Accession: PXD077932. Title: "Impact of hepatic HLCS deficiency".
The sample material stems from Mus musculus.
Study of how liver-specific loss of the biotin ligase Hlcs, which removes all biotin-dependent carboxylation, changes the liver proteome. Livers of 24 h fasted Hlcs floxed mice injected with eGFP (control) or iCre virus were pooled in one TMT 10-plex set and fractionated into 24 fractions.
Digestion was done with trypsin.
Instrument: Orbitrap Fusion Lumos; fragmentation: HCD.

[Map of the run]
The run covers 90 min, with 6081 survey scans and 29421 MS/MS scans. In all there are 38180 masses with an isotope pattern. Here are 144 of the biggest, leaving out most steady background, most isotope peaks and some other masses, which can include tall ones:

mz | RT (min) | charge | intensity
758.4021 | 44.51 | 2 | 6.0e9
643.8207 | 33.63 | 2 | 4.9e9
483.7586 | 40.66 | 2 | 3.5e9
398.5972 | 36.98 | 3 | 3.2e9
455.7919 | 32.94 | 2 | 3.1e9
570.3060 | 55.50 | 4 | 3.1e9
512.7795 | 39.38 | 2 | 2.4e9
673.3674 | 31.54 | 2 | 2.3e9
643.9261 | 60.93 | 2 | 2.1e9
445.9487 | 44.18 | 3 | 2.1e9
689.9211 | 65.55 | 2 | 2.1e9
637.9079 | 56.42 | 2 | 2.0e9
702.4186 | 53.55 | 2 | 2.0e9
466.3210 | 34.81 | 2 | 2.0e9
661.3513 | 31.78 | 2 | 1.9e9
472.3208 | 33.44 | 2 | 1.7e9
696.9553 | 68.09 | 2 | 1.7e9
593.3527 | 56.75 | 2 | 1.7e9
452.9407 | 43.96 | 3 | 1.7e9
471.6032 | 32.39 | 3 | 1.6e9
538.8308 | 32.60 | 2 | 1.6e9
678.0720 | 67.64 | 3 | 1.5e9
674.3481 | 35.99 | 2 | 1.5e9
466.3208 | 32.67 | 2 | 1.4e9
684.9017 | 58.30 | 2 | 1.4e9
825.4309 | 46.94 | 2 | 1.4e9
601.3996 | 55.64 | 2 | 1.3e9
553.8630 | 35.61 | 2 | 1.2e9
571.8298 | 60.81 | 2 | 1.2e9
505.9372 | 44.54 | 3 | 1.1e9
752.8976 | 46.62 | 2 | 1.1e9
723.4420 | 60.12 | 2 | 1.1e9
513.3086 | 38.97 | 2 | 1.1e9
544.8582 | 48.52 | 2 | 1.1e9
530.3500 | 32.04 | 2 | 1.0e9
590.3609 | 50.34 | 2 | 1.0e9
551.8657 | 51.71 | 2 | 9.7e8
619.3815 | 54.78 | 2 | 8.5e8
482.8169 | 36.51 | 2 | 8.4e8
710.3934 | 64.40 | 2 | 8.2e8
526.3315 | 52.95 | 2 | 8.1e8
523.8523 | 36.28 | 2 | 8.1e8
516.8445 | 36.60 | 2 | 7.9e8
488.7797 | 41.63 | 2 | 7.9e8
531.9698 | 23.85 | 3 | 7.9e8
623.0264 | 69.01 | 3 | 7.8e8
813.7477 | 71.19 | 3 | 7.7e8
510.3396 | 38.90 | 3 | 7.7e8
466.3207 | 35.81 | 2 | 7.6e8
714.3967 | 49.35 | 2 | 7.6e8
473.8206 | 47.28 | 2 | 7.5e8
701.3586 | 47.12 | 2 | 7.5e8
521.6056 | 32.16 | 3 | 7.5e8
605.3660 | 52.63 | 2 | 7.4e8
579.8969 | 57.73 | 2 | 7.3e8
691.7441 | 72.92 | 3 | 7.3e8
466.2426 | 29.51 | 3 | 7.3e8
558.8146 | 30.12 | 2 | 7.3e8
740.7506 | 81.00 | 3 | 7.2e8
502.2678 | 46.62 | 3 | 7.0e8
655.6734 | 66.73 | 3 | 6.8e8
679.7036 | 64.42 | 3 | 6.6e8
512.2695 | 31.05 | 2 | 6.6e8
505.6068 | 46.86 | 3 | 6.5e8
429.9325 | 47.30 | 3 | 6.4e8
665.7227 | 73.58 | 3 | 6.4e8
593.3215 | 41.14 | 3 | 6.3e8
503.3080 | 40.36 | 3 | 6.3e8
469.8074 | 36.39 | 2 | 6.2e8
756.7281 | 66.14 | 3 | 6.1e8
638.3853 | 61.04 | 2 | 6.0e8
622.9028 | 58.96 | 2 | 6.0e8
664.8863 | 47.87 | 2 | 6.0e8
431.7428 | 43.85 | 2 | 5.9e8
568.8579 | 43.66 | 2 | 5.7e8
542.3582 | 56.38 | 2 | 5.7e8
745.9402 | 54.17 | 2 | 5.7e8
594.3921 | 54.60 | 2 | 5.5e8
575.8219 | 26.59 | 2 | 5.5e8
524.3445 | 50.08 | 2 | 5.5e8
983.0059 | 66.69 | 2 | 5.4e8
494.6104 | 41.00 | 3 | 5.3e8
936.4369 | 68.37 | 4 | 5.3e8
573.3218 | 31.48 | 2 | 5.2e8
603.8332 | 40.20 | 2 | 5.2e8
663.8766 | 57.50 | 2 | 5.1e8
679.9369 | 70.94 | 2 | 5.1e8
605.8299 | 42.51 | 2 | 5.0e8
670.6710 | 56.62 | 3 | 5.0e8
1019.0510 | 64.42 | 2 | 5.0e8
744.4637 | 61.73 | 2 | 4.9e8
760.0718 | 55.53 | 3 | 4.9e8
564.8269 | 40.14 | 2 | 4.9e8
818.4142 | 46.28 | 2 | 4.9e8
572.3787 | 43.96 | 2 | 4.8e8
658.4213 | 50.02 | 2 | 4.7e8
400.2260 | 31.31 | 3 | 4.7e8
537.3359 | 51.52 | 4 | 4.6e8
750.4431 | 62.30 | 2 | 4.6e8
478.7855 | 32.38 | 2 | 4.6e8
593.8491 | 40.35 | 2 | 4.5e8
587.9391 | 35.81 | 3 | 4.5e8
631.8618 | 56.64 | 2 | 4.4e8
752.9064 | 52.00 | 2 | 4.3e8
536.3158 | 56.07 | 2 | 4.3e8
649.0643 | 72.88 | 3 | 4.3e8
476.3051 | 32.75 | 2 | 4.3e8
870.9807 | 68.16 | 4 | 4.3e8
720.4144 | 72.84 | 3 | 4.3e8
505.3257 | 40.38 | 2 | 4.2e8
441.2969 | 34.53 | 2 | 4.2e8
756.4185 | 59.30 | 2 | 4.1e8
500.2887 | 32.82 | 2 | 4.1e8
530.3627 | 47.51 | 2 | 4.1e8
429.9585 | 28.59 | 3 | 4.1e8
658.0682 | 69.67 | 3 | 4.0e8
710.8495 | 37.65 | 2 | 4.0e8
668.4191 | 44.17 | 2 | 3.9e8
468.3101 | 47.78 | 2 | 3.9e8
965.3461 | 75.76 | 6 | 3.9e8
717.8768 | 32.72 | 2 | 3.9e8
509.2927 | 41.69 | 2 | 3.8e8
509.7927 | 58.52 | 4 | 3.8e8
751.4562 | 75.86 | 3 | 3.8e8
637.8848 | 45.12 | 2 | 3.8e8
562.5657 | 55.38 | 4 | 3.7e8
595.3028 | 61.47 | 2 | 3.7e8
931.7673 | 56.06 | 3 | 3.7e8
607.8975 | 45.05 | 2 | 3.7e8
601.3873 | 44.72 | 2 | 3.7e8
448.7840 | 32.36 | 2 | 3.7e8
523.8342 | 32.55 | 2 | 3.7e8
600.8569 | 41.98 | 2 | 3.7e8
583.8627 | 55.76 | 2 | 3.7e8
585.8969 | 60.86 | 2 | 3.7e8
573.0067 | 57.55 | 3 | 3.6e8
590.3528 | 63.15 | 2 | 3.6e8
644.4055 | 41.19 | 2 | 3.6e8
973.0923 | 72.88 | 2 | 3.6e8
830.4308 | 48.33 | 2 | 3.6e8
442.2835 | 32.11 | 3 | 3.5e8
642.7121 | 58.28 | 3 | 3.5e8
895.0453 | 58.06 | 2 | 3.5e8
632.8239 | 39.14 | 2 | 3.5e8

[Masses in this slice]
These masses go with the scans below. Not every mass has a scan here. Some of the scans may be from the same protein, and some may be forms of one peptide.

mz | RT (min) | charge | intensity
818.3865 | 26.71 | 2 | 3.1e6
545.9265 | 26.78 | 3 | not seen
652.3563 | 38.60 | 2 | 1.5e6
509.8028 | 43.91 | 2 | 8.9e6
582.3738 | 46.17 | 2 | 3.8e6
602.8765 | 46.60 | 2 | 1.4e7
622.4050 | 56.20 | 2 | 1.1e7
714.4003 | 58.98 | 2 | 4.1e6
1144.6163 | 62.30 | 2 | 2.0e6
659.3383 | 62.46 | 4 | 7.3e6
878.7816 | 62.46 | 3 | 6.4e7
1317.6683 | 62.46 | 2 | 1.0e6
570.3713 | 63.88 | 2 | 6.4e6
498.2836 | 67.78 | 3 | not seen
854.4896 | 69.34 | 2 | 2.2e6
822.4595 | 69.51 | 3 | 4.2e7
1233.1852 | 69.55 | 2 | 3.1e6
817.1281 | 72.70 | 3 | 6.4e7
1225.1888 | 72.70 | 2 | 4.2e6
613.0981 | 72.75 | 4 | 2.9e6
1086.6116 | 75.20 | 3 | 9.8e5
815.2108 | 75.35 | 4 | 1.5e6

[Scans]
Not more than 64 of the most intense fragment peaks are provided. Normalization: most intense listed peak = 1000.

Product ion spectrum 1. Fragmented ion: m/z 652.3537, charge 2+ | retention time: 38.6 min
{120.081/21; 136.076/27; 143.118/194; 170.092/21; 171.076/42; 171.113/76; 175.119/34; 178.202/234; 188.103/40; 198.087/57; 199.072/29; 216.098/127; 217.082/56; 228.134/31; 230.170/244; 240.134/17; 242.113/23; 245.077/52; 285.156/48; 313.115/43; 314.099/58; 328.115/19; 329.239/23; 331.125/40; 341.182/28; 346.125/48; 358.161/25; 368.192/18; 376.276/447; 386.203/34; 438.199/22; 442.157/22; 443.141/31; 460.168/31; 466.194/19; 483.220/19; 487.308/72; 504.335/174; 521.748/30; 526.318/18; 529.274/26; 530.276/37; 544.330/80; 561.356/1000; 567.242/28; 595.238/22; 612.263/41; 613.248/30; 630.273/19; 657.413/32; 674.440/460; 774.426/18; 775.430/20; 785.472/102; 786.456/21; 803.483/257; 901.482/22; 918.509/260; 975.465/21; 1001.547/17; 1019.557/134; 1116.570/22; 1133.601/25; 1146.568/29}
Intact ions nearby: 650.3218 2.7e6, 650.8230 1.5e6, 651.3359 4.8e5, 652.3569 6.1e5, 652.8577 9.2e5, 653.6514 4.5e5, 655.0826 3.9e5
Peak labels: 376.276 is y1; 504.335 is y2; 561.356 is y3; 674.440 is y4; 803.483 is y5; 918.509 is y6; 1019.557 is y7; 1133.601 is y8; 171.113 is b2; 285.156 is b3; 386.203 is b4; 630.273 is b6; 487.308 is y2-NH3; 544.330 is y3-NH3; 657.413 is y4-NH3; 785.472 is y5-H2O; 786.456 is y5-NH3; 901.482 is y6-NH3; 1001.547 is y7-H2O; 1116.570 is y8-NH3; 368.192 is b4-H2O; 483.220 is b5-H2O; 612.263 is b6-H2O; 613.248 is b6-NH3; 143.118 is a2; 188.103 is internal NT-CO; 198.087 is internal NT-H2O; 199.072 is internal TD-H2O; 216.098 is internal NT; 217.082 is internal TD; 228.134 is internal LN; 245.077 is internal DE; 313.115 is internal NTD-H2O; 328.115 is internal TDE-H2O; 331.125 is internal NTD; 346.125 is internal TDE; 358.161 is internal DEL; 460.168 is internal NTDE; 230.170 is whole tag
Best candidate: GLNTDELGQK[TMT6plex], 99%
From: Spartin (Spart, Q8R1X6)

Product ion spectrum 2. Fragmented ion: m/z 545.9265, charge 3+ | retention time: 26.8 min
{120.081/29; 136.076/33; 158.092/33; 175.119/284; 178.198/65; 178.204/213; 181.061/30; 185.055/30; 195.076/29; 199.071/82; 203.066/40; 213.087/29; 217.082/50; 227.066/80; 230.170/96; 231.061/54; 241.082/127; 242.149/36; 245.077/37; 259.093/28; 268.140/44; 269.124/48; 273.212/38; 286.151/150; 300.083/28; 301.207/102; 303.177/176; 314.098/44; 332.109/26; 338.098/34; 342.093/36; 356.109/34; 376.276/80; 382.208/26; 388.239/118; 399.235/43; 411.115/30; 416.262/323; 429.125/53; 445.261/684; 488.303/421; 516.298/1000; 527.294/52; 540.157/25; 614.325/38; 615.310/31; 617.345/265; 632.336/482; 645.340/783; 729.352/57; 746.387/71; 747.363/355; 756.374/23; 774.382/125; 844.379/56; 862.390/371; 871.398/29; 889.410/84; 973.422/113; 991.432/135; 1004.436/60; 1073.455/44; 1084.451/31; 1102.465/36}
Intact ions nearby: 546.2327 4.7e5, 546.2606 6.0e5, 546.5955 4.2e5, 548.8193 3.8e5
Peak labels: 175.119 is y1; 303.177 is y2; 416.262 is y3; 632.336 is y5; 747.363 is y6; 862.390 is y7; 991.432 is y8; 301.207 is b1; 388.239 is b2; 445.261 is b3; 516.298 is b4; 645.340 is b5; 774.382 is b6; 889.410 is b7; 1004.436 is b8; 158.092 is y1-NH3; 286.151 is y2-NH3; 399.235 is y3-NH3; 527.294 is y4-H2O; 614.325 is y5-H2O; 615.310 is y5-NH3; 729.352 is y6-H2O; 844.379 is y7-H2O; 973.422 is y8-H2O; 1102.465 is y9-H2O; 756.374 is b6-H2O; 871.398 is b7-H2O; 1073.455 is b9-H2O; 273.212 is a1; 488.303 is a4; 617.345 is a5; 746.387 is a6; 185.055 is internal DS-H2O; 199.071 is internal SE-H2O; 203.066 is internal DS; 217.082 is internal SE; 227.066 is internal ED-H2O; 231.061 is internal DD; 241.082 is internal EE-H2O; 242.149 is internal LQ; 245.077 is internal ED; 259.093 is internal EE; 314.098 is internal DSE-H2O; 332.109 is internal DSE; 230.170 is whole tag
Best candidate: [TMT6plex]-ASGAEEDDSELQR, 99%
From: Nuclear cap-binding protein subunit 3 (Ncbp3, Q8BZR9)

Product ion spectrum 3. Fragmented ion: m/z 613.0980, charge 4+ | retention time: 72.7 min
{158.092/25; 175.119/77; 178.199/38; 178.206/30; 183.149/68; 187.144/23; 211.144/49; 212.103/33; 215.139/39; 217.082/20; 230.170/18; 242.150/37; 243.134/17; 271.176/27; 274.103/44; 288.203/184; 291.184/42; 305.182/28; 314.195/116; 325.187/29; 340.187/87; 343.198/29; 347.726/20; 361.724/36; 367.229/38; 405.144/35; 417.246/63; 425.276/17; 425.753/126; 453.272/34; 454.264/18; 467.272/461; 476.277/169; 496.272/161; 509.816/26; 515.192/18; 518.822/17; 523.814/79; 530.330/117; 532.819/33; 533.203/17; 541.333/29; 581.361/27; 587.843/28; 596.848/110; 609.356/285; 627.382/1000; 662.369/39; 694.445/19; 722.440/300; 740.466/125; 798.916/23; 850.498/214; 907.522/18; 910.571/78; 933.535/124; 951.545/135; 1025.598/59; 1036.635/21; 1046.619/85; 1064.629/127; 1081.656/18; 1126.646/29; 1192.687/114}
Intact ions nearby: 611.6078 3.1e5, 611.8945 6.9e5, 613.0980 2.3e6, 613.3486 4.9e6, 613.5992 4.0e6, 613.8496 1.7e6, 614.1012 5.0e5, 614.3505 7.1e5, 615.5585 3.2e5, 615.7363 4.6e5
Peak labels: 175.119 is y1; 288.203 is y2; 417.246 is y3; 530.330 is y4; 627.382 is y5; 314.195 is y5++; 740.466 is y6; 910.571 is y8; 1025.598 is y9; 1126.646 is y10; 367.229 is b1; 496.272 is b2; 609.356 is b3; 305.182 is b3++; 722.440 is b4; 361.724 is b4++; 850.498 is b5; 425.753 is b5++; 951.545 is b6; 476.277 is b6++; 1064.629 is b7; 532.819 is b7++; 1192.687 is b8; 596.848 is b8++; 662.369 is b9++; 798.916 is b12++; 158.092 is y1-NH3; 271.176 is y2-NH3; 933.535 is b6-H2O; 467.272 is b6-H2O++; 1046.619 is b7-H2O; 523.814 is b7-H2O++; 587.843 is b8-H2O++; 581.361 is a3; 694.445 is a4; 1036.635 is a7; 183.149 is internal IP-CO; 187.144 is internal TL-CO; 211.144 is internal IP; 215.139 is internal TL; 217.082 is internal TD; 242.150 is internal IQ; 243.134 is internal EI; 274.103 is internal TDG; 325.187 is internal IQT-H2O; 340.187 is internal PLE; 343.198 is internal IQT; 405.144 is internal MTDG; 453.272 is internal IPLE; 230.170 is whole tag
Best candidate: [TMT6plex]-HEIIQTLQMTDGLIPLEIR, 99%
From: Methanethiol oxidase (Selenbp1, P17563) (or a close relative)

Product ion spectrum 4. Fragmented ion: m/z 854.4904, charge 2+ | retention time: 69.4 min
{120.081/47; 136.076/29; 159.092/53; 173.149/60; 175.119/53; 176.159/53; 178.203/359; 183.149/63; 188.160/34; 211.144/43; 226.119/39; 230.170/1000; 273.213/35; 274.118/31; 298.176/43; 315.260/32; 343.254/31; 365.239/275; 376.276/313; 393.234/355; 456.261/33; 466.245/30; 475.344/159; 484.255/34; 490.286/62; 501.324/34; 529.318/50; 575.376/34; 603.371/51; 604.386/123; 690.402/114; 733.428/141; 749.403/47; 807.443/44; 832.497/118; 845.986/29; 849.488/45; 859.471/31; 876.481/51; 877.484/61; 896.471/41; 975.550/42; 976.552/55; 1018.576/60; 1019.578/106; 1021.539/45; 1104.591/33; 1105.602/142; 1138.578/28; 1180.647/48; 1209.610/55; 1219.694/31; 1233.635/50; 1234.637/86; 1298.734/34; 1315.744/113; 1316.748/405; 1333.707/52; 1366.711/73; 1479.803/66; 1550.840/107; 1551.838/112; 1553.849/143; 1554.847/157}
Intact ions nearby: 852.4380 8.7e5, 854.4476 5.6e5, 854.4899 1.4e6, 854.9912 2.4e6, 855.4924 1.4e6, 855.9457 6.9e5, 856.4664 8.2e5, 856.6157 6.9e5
Peak labels: 376.276 is y1; 475.344 is y2; 604.386 is y3; 733.428 is y4; 832.497 is y5; 1018.576 is y6; 1105.602 is y7; 1315.744 is y9; 393.234 is b1; 490.286 is b2; 603.371 is b3; 690.402 is b4; 876.481 is b5; 975.550 is b6; 1104.591 is b7; 1233.635 is b8; 365.239 is a1; 575.376 is a3; 298.176 is internal PLS; 484.255 is internal PLSW; 136.076 is Imm-Y; 159.092 is Imm-W; 230.170 is whole tag
Best candidate: [TMT6plex]-YPLSWVEEVK[TMT6plex], 99%
From: Molybdenum cofactor sulfurase (Mocos, Q14CH1)

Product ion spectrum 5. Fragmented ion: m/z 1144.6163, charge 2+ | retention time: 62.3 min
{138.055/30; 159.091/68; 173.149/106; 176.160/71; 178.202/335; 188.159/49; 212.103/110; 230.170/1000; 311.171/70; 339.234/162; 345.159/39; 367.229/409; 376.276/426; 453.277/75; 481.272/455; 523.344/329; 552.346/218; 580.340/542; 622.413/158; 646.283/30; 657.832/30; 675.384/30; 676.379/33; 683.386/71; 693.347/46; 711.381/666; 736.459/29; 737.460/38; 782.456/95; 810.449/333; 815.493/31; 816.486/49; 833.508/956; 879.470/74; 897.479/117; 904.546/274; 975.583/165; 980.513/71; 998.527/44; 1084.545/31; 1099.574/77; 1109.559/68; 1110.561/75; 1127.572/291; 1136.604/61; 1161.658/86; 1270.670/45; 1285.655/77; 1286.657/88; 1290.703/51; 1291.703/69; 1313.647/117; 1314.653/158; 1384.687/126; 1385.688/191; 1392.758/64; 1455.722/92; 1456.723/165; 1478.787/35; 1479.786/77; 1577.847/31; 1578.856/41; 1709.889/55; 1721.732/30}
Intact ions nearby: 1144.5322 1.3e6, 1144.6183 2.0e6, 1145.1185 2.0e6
Peak labels: 376.276 is y1; 523.344 is y2; 622.413 is y3; 736.459 is y4; 833.508 is y5; 904.546 is y6; 975.583 is y7; 1161.658 is y8; 1290.703 is y9; 1478.787 is y11; 1577.847 is y12; 367.229 is b1; 481.272 is b2; 580.340 is b3; 711.381 is b4; 810.449 is b5; 897.479 is b6; 998.527 is b7; 1127.572 is b8; 1313.647 is b9; 1384.687 is b10; 1455.722 is b11; 816.486 is y5-NH3; 879.470 is b6-H2O; 980.513 is b7-H2O; 1109.559 is b8-H2O; 339.234 is a1; 453.277 is a2; 552.346 is a3; 683.386 is a4; 782.456 is a5; 1099.574 is a8; 1285.655 is a9; 212.103 is internal PN; 311.171 is internal PNV; 345.159 is internal NVM; 159.091 is Imm-W; 230.170 is whole tag; 1110.561 is b8-H2O iso1; 1286.657 is a9 iso1; 1291.703 is y9 iso1; 1314.653 is b9 iso1; 1385.688 is b10 iso1; 1578.856 is y12 iso1
Best candidate: [TMT6plex]-HNVMVSTEWAAPNVFK[TMT6plex], 99%
From: Methanethiol oxidase (Selenbp1, P17563) (or a close relative)

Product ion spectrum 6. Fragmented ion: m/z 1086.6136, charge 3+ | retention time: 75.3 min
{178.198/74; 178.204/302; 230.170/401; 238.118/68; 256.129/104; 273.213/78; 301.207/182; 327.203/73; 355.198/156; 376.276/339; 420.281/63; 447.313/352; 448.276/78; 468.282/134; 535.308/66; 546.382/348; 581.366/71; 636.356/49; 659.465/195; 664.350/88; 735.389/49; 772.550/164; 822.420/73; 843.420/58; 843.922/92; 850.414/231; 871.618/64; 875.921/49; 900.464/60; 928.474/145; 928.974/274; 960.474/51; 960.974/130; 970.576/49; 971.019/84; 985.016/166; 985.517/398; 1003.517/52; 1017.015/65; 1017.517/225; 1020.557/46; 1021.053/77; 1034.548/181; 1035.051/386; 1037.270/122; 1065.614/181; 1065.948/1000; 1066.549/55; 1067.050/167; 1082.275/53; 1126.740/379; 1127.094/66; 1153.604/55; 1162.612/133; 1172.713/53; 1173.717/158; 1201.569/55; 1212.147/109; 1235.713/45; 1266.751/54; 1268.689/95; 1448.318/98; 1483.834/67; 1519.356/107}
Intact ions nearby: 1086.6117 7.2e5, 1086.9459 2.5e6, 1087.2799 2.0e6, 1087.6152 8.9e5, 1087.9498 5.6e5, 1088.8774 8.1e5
Peak labels: 376.276 is y1; 447.313 is y2; 546.382 is y3; 659.465 is y4; 772.550 is y5; 871.618 is y6; 1126.740 is y9; 301.207 is b1; 448.276 is b2; 535.308 is b3; 664.350 is b4; 735.389 is b5; 850.414 is b6; 960.474 is b15++; 1017.015 is b16++; 1066.549 is b17++; 273.213 is a1; 420.281 is a2; 636.356 is a4; 822.420 is a6; 238.118 is internal PSA-H2O; 256.129 is internal PSA; 355.198 is internal VPSA; 468.282 is internal PSAVL; 581.366 is internal PSAVLI; 230.170 is whole tag
Best candidate: [TMT6plex]-AFSEADM[Oxidation]ERPLQELGLVPSAVLIVAK[TMT6plex], 99%
From: UBX domain-containing protein 1 (Ubxn1, Q922Y1)

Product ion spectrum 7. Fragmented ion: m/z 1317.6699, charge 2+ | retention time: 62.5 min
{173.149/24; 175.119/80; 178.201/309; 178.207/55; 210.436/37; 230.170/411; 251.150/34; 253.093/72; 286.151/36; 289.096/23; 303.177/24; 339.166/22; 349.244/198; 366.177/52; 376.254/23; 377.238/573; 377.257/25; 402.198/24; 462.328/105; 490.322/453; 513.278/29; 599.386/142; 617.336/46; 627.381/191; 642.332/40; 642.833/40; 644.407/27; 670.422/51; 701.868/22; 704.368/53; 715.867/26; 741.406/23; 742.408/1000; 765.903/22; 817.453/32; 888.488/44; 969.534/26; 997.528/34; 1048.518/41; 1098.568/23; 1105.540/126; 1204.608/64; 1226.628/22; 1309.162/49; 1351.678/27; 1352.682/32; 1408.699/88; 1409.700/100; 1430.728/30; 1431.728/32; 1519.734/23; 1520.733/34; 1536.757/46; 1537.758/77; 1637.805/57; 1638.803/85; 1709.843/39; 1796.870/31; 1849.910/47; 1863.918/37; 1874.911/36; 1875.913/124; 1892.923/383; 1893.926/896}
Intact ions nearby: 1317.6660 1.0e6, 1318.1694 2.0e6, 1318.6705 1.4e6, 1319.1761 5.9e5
Peak labels: 175.119 is y1; 303.177 is y2; 617.336 is y5; 704.368 is y6; 817.453 is y7; 888.488 is y8; 1048.518 is y9; 1105.540 is y10; 1204.608 is y11; 1351.678 is y12; 1408.699 is y13; 1536.757 is y14; 1637.805 is y15; 1892.923 is y18; 377.238 is b1; 490.322 is b2; 627.381 is b3; 742.408 is b4; 997.528 is b7; 1098.568 is b8; 1226.628 is b9; 1430.728 is b11; 715.867 is b11++; 286.151 is y2-NH3; 513.278 is y4-NH3; 1519.734 is y14-NH3; 1874.911 is y18-H2O; 1875.913 is y18-NH3; 349.244 is a1; 462.328 is a2; 599.386 is a3; 969.534 is a7; 1309.162 is precursor-NH3++; 251.150 is internal LH; 253.093 is internal HD; 289.096 is internal GC[Carbamidomethyl]A; 366.177 is internal LHD; 402.198 is internal LSSN; 230.170 is whole tag; 1352.682 is y12 iso1; 1409.700 is y13 iso1; 1431.728 is b11 iso1; 1520.733 is y14-NH3 iso1; 1537.758 is y14 iso1; 1638.803 is y15 iso1
Best candidate: [TMT6plex]-FLHDPSATQGFVGC[Carbamidomethyl]ALSSNIQR, 99%
From: Methanethiol oxidase (Selenbp1, P17563) (or a close relative)

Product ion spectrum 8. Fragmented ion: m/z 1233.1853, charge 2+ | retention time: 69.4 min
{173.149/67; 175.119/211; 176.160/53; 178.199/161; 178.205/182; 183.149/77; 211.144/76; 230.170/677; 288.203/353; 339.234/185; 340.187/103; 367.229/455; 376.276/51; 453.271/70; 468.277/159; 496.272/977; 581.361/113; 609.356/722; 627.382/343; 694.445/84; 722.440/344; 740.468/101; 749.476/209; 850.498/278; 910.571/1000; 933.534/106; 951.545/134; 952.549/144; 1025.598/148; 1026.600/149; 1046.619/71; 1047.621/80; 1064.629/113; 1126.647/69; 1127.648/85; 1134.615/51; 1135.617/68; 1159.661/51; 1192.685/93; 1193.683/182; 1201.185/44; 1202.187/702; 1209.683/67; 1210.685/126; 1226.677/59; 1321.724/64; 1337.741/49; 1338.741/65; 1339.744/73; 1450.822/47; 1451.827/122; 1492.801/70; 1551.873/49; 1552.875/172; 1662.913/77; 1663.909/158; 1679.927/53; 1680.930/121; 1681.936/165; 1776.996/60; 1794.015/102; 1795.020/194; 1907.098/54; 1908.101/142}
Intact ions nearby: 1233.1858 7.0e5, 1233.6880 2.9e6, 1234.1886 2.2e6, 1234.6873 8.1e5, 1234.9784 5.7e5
Relative to scan 3, the neutral mass is about 15.99 Da heavier. The peaks in common include scan 3's b8, y1, y2, y5, y6, y8, y9 and y10.
Peak labels: 175.119 is y1; 288.203 is y2; 627.382 is y5; 740.468 is y6; 910.571 is y8; 1025.598 is y9; 1126.647 is y10; 367.229 is b1; 496.272 is b2; 609.356 is b3; 722.440 is b4; 850.498 is b5; 951.545 is b6; 1064.629 is b7; 1192.685 is b8; 1209.683 is y11-CH4SO; 1337.741 is y12-CH4SO; 1450.822 is y13-CH4SO; 1551.873 is y14-CH4SO; 1679.927 is y15-CH4SO; 933.534 is b6-H2O; 1046.619 is b7-H2O; 1321.724 is b9-H2O; 339.234 is a1; 468.277 is a2; 581.361 is a3; 694.445 is a4; 1201.185 is precursor-CH4SO++; 183.149 is internal IP-CO; 211.144 is internal IP; 340.187 is internal PLE; 453.271 is internal IPLE; 230.170 is whole tag; 952.549 is b6 iso1; 1026.600 is y9 iso1; 1047.621 is b7-H2O iso1; 1127.648 is y10 iso1; 1338.741 is y12-CH4SO iso1; 1339.744 is y12-CH4SO iso2
Best candidate: [TMT6plex]-HEIIQTLQM[Oxidation]TDGLIPLEIR, 99%
From: Methanethiol oxidase (Selenbp1, P17563) (or a close relative)

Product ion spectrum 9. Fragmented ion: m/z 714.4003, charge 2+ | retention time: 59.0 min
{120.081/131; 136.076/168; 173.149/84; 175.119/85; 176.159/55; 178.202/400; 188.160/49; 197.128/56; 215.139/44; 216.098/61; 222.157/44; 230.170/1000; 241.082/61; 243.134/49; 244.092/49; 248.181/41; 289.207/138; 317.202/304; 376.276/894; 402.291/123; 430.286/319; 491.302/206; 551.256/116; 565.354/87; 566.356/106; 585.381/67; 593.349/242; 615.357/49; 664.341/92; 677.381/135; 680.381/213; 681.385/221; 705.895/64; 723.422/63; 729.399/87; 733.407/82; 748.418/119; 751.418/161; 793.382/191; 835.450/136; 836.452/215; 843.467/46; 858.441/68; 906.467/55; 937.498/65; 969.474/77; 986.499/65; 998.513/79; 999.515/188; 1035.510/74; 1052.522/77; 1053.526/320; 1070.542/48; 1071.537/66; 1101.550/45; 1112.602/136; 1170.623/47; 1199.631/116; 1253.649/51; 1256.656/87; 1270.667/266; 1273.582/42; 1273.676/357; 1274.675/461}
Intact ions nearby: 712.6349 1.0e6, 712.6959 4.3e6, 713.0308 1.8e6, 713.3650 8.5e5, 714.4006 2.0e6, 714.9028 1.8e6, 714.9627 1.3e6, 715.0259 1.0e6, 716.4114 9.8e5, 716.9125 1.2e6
Peak labels: 376.276 is y1; 491.302 is y2; 677.381 is y3; 748.418 is y4; 835.450 is y5; 998.513 is y6; 317.202 is b1; 430.286 is b2; 593.349 is b3; 680.381 is b4; 751.418 is b5; 937.498 is b6; 1052.522 is b7; 733.407 is b5-H2O; 289.207 is a1; 402.291 is a2; 565.354 is a3; 723.422 is a5; 136.076 is Imm-Y; 230.170 is whole tag
Best candidate: [TMT6plex]-SLYSAWDK[TMT6plex], 99%
From: Methanethiol oxidase (Selenbp1, P17563)

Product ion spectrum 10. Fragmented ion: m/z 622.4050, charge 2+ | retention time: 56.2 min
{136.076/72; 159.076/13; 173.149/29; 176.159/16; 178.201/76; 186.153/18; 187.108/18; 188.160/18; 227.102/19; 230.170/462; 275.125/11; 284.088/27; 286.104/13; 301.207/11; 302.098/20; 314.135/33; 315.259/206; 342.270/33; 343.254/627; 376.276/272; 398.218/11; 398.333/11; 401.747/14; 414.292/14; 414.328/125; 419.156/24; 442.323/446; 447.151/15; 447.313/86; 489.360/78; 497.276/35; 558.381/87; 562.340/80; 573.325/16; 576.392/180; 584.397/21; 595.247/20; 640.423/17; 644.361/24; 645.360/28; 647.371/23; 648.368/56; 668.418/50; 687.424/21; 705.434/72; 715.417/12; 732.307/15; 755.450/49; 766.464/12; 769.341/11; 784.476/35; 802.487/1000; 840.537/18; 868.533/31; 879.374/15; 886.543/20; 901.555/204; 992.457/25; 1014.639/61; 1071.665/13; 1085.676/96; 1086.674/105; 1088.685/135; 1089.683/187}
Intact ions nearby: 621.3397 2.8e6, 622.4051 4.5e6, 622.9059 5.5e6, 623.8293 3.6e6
Peak labels: 376.276 is y1; 489.360 is y2; 576.392 is y3; 705.434 is y4; 802.487 is y5; 401.747 is y5++; 901.555 is y6; 343.254 is b1; 442.323 is b2; 668.418 is b4; 755.450 is b5; 868.533 is b6; 558.381 is y3-H2O; 687.424 is y4-H2O; 784.476 is y5-H2O; 315.259 is a1; 414.328 is a2; 640.423 is a4; 840.537 is a6; 227.102 is internal PE; 314.135 is internal PES; 230.170 is whole tag
Best candidate: [TMT6plex]-LVPESLK[TMT6plex], 99%
From: Spartin (Spart, Q8R1X6)

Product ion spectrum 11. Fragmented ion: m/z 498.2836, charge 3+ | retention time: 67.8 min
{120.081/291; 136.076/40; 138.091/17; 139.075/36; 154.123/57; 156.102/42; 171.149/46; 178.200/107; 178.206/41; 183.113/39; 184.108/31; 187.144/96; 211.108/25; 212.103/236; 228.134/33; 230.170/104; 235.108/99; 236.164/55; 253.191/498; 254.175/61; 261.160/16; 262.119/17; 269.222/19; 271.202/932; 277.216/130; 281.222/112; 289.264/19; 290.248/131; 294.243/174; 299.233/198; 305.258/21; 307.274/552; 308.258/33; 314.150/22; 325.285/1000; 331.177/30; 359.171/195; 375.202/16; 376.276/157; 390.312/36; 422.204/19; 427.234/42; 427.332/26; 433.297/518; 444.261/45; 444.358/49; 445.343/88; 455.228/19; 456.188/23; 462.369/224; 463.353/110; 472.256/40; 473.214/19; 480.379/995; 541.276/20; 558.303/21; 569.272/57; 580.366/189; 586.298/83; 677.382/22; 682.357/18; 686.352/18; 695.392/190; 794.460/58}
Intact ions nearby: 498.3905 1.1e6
Peak labels: 376.276 is y1; 433.297 is y2; 580.366 is y3; 695.392 is y4; 794.460 is y5; 228.134 is b2; 586.298 is b5; 677.382 is y4-H2O; 211.108 is b2-NH3; 422.204 is b4-NH3; 569.272 is b5-NH3; 682.357 is b6-NH3; 558.303 is a5; 120.081 is Imm-F; 230.170 is whole tag
Best candidate: LNPNFLVDFGK[TMT6plex], 99%
From: Methanethiol oxidase (Selenbp1, P17563) (or a close relative)

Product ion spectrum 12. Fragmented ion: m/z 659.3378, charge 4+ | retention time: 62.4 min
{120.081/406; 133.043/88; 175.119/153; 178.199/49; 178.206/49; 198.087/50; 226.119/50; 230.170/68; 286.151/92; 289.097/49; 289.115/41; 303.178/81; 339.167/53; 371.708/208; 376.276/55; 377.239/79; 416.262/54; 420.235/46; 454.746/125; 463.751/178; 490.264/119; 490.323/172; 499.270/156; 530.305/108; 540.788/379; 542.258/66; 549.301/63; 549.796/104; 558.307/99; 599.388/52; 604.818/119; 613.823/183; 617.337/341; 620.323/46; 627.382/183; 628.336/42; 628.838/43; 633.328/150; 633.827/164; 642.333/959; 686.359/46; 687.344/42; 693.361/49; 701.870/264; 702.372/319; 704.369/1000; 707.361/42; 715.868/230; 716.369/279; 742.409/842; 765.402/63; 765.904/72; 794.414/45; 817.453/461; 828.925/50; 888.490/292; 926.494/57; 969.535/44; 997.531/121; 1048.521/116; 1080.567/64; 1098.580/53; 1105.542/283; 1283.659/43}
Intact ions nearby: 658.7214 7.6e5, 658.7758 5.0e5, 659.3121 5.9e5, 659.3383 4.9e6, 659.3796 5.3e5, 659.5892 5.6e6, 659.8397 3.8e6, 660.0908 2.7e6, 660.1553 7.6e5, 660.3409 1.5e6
Same neutral mass as scan 7, at another charge and at about the same time. Shared peaks include that scan's y1, y2, y5, y6, y7, y8, y9 and y10.
Peak labels: 175.119 is y1; 303.178 is y2; 416.262 is y3; 530.305 is y4; 617.337 is y5; 704.369 is y6; 817.453 is y7; 888.490 is y8; 1048.521 is y9; 1105.542 is y10; 377.239 is b1; 490.323 is b2; 627.382 is b3; 742.409 is b4; 371.708 is b4++; 420.235 is b5++; 926.494 is b6; 463.751 is b6++; 997.531 is b7; 499.270 is b7++; 1098.580 is b8; 549.796 is b8++; 613.823 is b9++; 1283.659 is b10; 642.333 is b10++; 715.868 is b11++; 765.402 is b12++; 286.151 is y2-NH3; 686.359 is y6-H2O; 687.344 is y6-NH3; 454.746 is b6-H2O++; 490.264 is b7-H2O++; 1080.567 is b8-H2O; 540.788 is b8-H2O++; 604.818 is b9-H2O++; 633.328 is b10-H2O++; 633.827 is b10-NH3++; 707.361 is b11-NH3++; 599.388 is a3; 969.535 is a7; 289.097 is internal GC[Carbamidomethyl]A; 289.115 is internal SSN; 542.258 is internal PSATQG; 120.081 is Imm-F; 133.043 is Imm-C(cam); 230.170 is whole tag; 716.369 is b11++ iso1; 765.904 is b12++ iso1
Best candidate: [TMT6plex]-FLHDPSATQGFVGC[Carbamidomethyl]ALSSNIQR, 99%
From: Methanethiol oxidase (Selenbp1, P17563) (or a close relative)

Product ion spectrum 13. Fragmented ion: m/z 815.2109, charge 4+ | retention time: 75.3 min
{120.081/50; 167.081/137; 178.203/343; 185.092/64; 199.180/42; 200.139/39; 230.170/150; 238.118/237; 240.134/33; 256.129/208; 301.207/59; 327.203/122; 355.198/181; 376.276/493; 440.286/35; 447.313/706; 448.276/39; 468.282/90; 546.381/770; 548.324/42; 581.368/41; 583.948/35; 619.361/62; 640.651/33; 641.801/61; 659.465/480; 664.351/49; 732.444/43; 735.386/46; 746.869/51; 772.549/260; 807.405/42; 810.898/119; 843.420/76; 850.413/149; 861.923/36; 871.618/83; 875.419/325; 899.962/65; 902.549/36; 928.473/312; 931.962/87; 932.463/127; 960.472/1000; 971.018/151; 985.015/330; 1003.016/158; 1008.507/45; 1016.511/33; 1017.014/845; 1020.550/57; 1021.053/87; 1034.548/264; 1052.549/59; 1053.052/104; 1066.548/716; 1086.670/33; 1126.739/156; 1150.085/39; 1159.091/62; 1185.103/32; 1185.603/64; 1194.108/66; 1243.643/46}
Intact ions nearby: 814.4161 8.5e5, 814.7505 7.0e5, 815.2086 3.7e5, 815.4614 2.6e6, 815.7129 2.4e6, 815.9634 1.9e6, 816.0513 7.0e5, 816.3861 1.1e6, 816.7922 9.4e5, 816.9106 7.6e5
The same neutral mass as scan 6, at another charge and at about the same time. The peaks in common include that scan's b17++, y1, y2, y3, y4, y5, y6 and y9.
Peak labels: 376.276 is y1; 447.313 is y2; 546.381 is y3; 659.465 is y4; 772.549 is y5; 871.618 is y6; 1126.739 is y9; 301.207 is b1; 448.276 is b2; 664.351 is b4; 735.386 is b5; 850.413 is b6; 641.801 is b9++; 746.869 is b11++; 810.898 is b12++; 875.419 is b13++; 931.962 is b14++; 960.472 is b15++; 1017.014 is b16++; 1066.548 is b17++; 1194.108 is b20++; 1243.643 is b21++; 1008.507 is b16-NH3++; 1150.085 is b19-NH3++; 1185.103 is b20-H2O++; 1185.603 is b20-NH3++; 167.081 is internal PS-H2O; 185.092 is internal PS; 238.118 is internal PSA-H2O; 256.129 is internal PSA; 355.198 is internal VPSA; 468.282 is internal PSAVL; 581.368 is internal PSAVLI; 120.081 is Imm-F; 230.170 is whole tag; 932.463 is b14++ iso1
Best candidate: [TMT6plex]-AFSEADM[Oxidation]ERPLQELGLVPSAVLIVAK[TMT6plex], 99%
From: UBX domain-containing protein 1 (Ubxn1, Q922Y1)

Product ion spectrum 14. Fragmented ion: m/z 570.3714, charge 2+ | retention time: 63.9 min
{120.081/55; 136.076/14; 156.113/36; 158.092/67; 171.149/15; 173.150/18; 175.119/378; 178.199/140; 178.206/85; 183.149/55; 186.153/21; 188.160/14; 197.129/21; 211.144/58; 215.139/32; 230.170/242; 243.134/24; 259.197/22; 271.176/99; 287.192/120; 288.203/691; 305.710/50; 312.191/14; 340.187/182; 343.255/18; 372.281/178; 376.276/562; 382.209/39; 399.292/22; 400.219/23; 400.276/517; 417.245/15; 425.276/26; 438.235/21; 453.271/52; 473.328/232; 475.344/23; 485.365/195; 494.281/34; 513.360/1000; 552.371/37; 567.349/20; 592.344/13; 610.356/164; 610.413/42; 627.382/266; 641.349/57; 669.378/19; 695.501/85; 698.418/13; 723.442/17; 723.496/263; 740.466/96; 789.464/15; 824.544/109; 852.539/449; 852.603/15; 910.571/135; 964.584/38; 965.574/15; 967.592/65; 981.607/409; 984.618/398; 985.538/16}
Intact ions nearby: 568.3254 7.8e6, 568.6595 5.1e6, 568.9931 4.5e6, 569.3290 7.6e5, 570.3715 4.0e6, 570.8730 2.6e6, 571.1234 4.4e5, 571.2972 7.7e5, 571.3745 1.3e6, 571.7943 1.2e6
Relative to scan 3, the neutral mass is about 1309.63 Da lighter. Recurring here: scan 3's y1, y2, y3, y5 and y6.
Peak labels: 175.119 is y1; 288.203 is y2; 417.245 is y3; 627.382 is y5; 740.466 is y6; 287.192 is b1; 400.276 is b2; 513.360 is b3; 610.413 is b4; 723.496 is b5; 852.539 is b6; 158.092 is y1-NH3; 271.176 is y2-NH3; 400.219 is y3-NH3; 610.356 is y5-NH3; 723.442 is y6-NH3; 259.197 is a1; 372.281 is a2; 485.365 is a3; 695.501 is a5; 824.544 is a6; 183.149 is internal IP-CO; 211.144 is internal IP; 215.139 is internal LE-CO; 243.134 is internal LE; 340.187 is internal PLE; 453.271 is internal IPLE; 230.170 is whole tag
Best candidate: [TMT6plex]-GLIPLEIR, 99%
From: Methanethiol oxidase (Selenbp1, P17563) (or a close relative)

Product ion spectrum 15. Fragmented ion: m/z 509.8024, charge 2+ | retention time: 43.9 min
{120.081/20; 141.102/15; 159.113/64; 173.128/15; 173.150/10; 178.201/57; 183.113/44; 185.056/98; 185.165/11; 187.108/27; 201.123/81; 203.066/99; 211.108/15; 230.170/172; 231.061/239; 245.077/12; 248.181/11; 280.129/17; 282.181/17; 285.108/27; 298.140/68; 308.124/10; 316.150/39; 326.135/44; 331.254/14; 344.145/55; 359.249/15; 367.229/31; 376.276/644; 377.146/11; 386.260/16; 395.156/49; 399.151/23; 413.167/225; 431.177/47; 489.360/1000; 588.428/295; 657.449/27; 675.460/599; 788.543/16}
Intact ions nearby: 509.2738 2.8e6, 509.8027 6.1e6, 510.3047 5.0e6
Peak labels: 376.276 is y1; 489.360 is y2; 588.428 is y3; 675.460 is y4; 788.543 is y5; 231.061 is b2; 344.145 is b3; 431.177 is b4; 359.249 is y1-NH3; 657.449 is y4-H2O; 386.260 is y5-NH3++; 326.135 is b3-H2O; 413.167 is b4-H2O; 203.066 is a2; 316.150 is a3; 159.113 is internal SV-CO; 173.128 is internal IS-CO; 183.113 is internal IS-H2O; 187.108 is internal SV; 201.123 is internal IS; 230.170 is whole tag
Best candidate: DDISVIK[TMT6plex], 99%
From: Translation initiation factor IF-2, mitochondrial (Mtif2, Q91YJ5)

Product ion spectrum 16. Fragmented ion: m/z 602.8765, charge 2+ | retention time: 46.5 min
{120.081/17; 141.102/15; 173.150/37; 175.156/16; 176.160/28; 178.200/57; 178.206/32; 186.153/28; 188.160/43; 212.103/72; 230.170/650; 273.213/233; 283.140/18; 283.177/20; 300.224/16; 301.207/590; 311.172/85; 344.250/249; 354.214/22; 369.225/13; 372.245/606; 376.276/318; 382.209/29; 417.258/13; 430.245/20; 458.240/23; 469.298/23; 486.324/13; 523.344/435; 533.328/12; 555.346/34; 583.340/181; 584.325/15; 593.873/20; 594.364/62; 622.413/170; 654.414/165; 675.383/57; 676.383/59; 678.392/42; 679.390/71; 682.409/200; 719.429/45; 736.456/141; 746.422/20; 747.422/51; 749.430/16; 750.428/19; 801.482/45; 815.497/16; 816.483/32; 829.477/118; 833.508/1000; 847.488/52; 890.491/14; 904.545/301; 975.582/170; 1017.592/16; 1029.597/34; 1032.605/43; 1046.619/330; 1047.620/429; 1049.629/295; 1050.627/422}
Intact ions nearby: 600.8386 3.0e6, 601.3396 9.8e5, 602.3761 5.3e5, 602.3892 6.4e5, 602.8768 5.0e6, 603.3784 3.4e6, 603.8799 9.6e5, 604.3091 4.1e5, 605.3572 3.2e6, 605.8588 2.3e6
Against scan 5, the neutral mass is about 1083.48 Da lighter. Shared peaks include scan 5's y1, y2, y3, y4, y5 and y6. Shifted by that mass: scan 5's b10 to 301.207 (b1 here), b11 to 372.245 (b2 here).
Peak labels: 376.276 is y1; 523.344 is y2; 622.413 is y3; 736.456 is y4; 833.508 is y5; 417.258 is y5++; 904.545 is y6; 301.207 is b1; 372.245 is b2; 469.298 is b3; 583.340 is b4; 682.409 is b5; 829.477 is b6; 719.429 is y4-NH3; 816.483 is y5-NH3; 273.213 is a1; 344.250 is a2; 555.346 is a4; 654.414 is a5; 801.482 is a6; 593.873 is precursor-H2O++; 594.364 is precursor-NH3++; 212.103 is internal PN; 283.140 is internal APN; 311.172 is internal PNV; 382.209 is internal APNV; 458.240 is internal PNVF; 120.081 is Imm-F; 230.170 is whole tag
Best candidate: [TMT6plex]-AAPNVFK[TMT6plex], 99%
From: Methanethiol oxidase (Selenbp1, P17563) (or a close relative)

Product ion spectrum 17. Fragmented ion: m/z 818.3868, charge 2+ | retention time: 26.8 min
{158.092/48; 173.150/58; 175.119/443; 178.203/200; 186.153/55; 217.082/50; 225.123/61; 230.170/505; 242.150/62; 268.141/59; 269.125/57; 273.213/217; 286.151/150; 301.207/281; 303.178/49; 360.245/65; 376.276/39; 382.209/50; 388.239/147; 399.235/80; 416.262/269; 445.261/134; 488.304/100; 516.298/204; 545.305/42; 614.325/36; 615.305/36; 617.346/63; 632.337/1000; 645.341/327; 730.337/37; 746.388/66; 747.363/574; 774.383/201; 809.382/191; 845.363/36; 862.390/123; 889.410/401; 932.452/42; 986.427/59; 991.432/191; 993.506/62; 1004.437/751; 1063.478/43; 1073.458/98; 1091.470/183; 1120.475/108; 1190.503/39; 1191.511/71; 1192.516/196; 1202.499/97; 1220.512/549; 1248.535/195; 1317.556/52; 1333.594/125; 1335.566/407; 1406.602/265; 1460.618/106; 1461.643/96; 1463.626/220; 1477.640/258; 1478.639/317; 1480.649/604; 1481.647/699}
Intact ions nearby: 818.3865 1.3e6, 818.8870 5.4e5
The same neutral mass as scan 2, at another charge and at about the same time. Shared peaks include scan 2's b8, y1, y2, y3, y5, y6, y7 and y8.
Peak labels: 175.119 is y1; 303.178 is y2; 416.262 is y3; 545.305 is y4; 632.337 is y5; 747.363 is y6; 862.390 is y7; 991.432 is y8; 1120.475 is y9; 1191.511 is y10; 1248.535 is y11; 1335.566 is y12; 301.207 is b1; 388.239 is b2; 445.261 is b3; 516.298 is b4; 645.341 is b5; 774.383 is b6; 889.410 is b7; 1004.437 is b8; 1091.470 is b9; 1220.512 is b10; 1333.594 is b11; 1461.643 is b12; 158.092 is y1-NH3; 286.151 is y2-NH3; 399.235 is y3-NH3; 614.325 is y5-H2O; 615.305 is y5-NH3; 730.337 is y6-NH3; 845.363 is y7-NH3; 1317.556 is y12-H2O; 986.427 is b8-H2O; 1073.458 is b9-H2O; 1202.499 is b10-H2O; 273.213 is a1; 360.245 is a2; 488.304 is a4; 617.346 is a5; 746.388 is a6; 1063.478 is a9; 1192.516 is a10; 809.382 is precursor-H2O++; 217.082 is internal SE; 242.150 is internal LQ; 230.170 is whole tag
Best candidate: [TMT6plex]-ASGAEEDDSELQR, 99%
From: Nuclear cap-binding protein subunit 3 (Ncbp3, Q8BZR9)

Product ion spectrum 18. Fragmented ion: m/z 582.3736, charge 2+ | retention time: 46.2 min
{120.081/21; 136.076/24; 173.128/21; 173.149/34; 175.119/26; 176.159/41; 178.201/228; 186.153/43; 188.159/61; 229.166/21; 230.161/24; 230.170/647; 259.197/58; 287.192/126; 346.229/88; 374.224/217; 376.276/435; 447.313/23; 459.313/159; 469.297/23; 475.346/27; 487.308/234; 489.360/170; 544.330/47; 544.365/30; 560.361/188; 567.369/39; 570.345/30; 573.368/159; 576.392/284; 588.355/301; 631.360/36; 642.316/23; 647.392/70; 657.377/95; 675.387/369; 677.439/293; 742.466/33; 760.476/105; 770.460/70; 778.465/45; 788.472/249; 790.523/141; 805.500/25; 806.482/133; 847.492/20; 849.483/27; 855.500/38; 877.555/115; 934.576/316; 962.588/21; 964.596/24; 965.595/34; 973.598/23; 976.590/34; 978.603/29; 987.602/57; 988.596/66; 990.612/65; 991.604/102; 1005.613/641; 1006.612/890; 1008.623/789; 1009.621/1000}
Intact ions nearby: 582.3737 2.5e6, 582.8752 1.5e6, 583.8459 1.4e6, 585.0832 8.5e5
Peak labels: 376.276 is y1; 489.360 is y2; 576.392 is y3; 677.439 is y4; 790.523 is y5; 877.555 is y6; 287.192 is b1; 374.224 is b2; 487.308 is b3; 588.355 is b4; 675.387 is b5; 788.472 is b6; 469.297 is b3-H2O; 570.345 is b4-H2O; 657.377 is b5-H2O; 770.460 is b6-H2O; 259.197 is a1; 346.229 is a2; 459.313 is a3; 560.361 is a4; 647.392 is a5; 760.476 is a6; 573.368 is precursor-H2O++; 230.170 is whole tag
Best candidate: [TMT6plex]-GSLTSLK[TMT6plex], 99%
From: Translation initiation factor IF-2, mitochondrial (Mtif2, Q91YJ5)

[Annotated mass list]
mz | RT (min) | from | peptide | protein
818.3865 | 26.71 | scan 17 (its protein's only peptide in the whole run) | [TMT6plex]-ASGAEEDDSELQR | Ncbp3 (rests on one peptide)
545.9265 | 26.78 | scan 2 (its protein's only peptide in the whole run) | [TMT6plex]-ASGAEEDDSELQR | Ncbp3 (rests on one peptide)
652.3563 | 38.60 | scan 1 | GLNTDELGQK[TMT6plex] | Spart
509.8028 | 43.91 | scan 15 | DDISVIK[TMT6plex] | Mtif2
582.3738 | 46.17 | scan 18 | [TMT6plex]-GSLTSLK[TMT6plex] | Mtif2
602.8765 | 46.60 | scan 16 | [TMT6plex]-AAPNVFK[TMT6plex] | Selenbp1 (or a close relative)
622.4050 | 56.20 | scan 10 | [TMT6plex]-LVPESLK[TMT6plex] | Spart
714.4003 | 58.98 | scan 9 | [TMT6plex]-SLYSAWDK[TMT6plex] | Selenbp1
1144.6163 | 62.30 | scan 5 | [TMT6plex]-HNVMVSTEWAAPNVFK[TMT6plex] | Selenbp1 (or a close relative)
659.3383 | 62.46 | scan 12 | [TMT6plex]-FLHDPSATQGFVGC[Carbamidomethyl]ALSSNIQR | Selenbp1 (or a close relative)
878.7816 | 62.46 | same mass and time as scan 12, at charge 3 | [TMT6plex]-FLHDPSATQGFVGC[Carbamidomethyl]ALSSNIQR | Selenbp1 (or a close relative)
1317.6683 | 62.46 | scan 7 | [TMT6plex]-FLHDPSATQGFVGC[Carbamidomethyl]ALSSNIQR | Selenbp1 (or a close relative)
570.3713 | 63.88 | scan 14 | [TMT6plex]-GLIPLEIR | Selenbp1 (or a close relative)
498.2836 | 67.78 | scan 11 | LNPNFLVDFGK[TMT6plex] | Selenbp1 (or a close relative)
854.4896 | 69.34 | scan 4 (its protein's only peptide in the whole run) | [TMT6plex]-YPLSWVEEVK[TMT6plex] | Mocos (rests on one peptide)
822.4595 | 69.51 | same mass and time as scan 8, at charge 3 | [TMT6plex]-HEIIQTLQM[Oxidation]TDGLIPLEIR | Selenbp1 (or a close relative)
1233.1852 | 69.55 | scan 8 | [TMT6plex]-HEIIQTLQM[Oxidation]TDGLIPLEIR | Selenbp1 (or a close relative)
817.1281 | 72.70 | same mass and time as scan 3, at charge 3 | [TMT6plex]-HEIIQTLQMTDGLIPLEIR | Selenbp1 (or a close relative)
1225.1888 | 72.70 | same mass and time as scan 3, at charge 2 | [TMT6plex]-HEIIQTLQMTDGLIPLEIR | Selenbp1 (or a close relative)
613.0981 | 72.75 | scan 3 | [TMT6plex]-HEIIQTLQMTDGLIPLEIR | Selenbp1 (or a close relative)
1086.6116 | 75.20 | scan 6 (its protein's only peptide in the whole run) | [TMT6plex]-AFSEADM[Oxidation]ERPLQELGLVPSAVLIVAK[TMT6plex] | Ubxn1 (rests on one peptide)
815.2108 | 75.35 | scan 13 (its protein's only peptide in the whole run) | [TMT6plex]-AFSEADM[Oxidation]ERPLQELGLVPSAVLIVAK[TMT6plex] | Ubxn1 (rests on one peptide)

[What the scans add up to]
- Scans 1 and 10: 2 peptides of Spartin (Spart, Q8R1X6). These scans cover residues 30-39 and 524-530 of its 671 residues.
- Scans 3, 5, 7, 8, 9, 11, 12, 14 and 16: 7 peptides of Methanethiol oxidase (Selenbp1, P17563). These scans cover residues 196-211, 236-276, 404-411 and 438-448 of its 472 residues. 6 of the peptides could also come from a close relative.
- Scans 15 and 18: 2 peptides of Translation initiation factor IF-2, mitochondrial (Mtif2, Q91YJ5). These scans cover residues 671-677 and 681-687 of its 727 residues.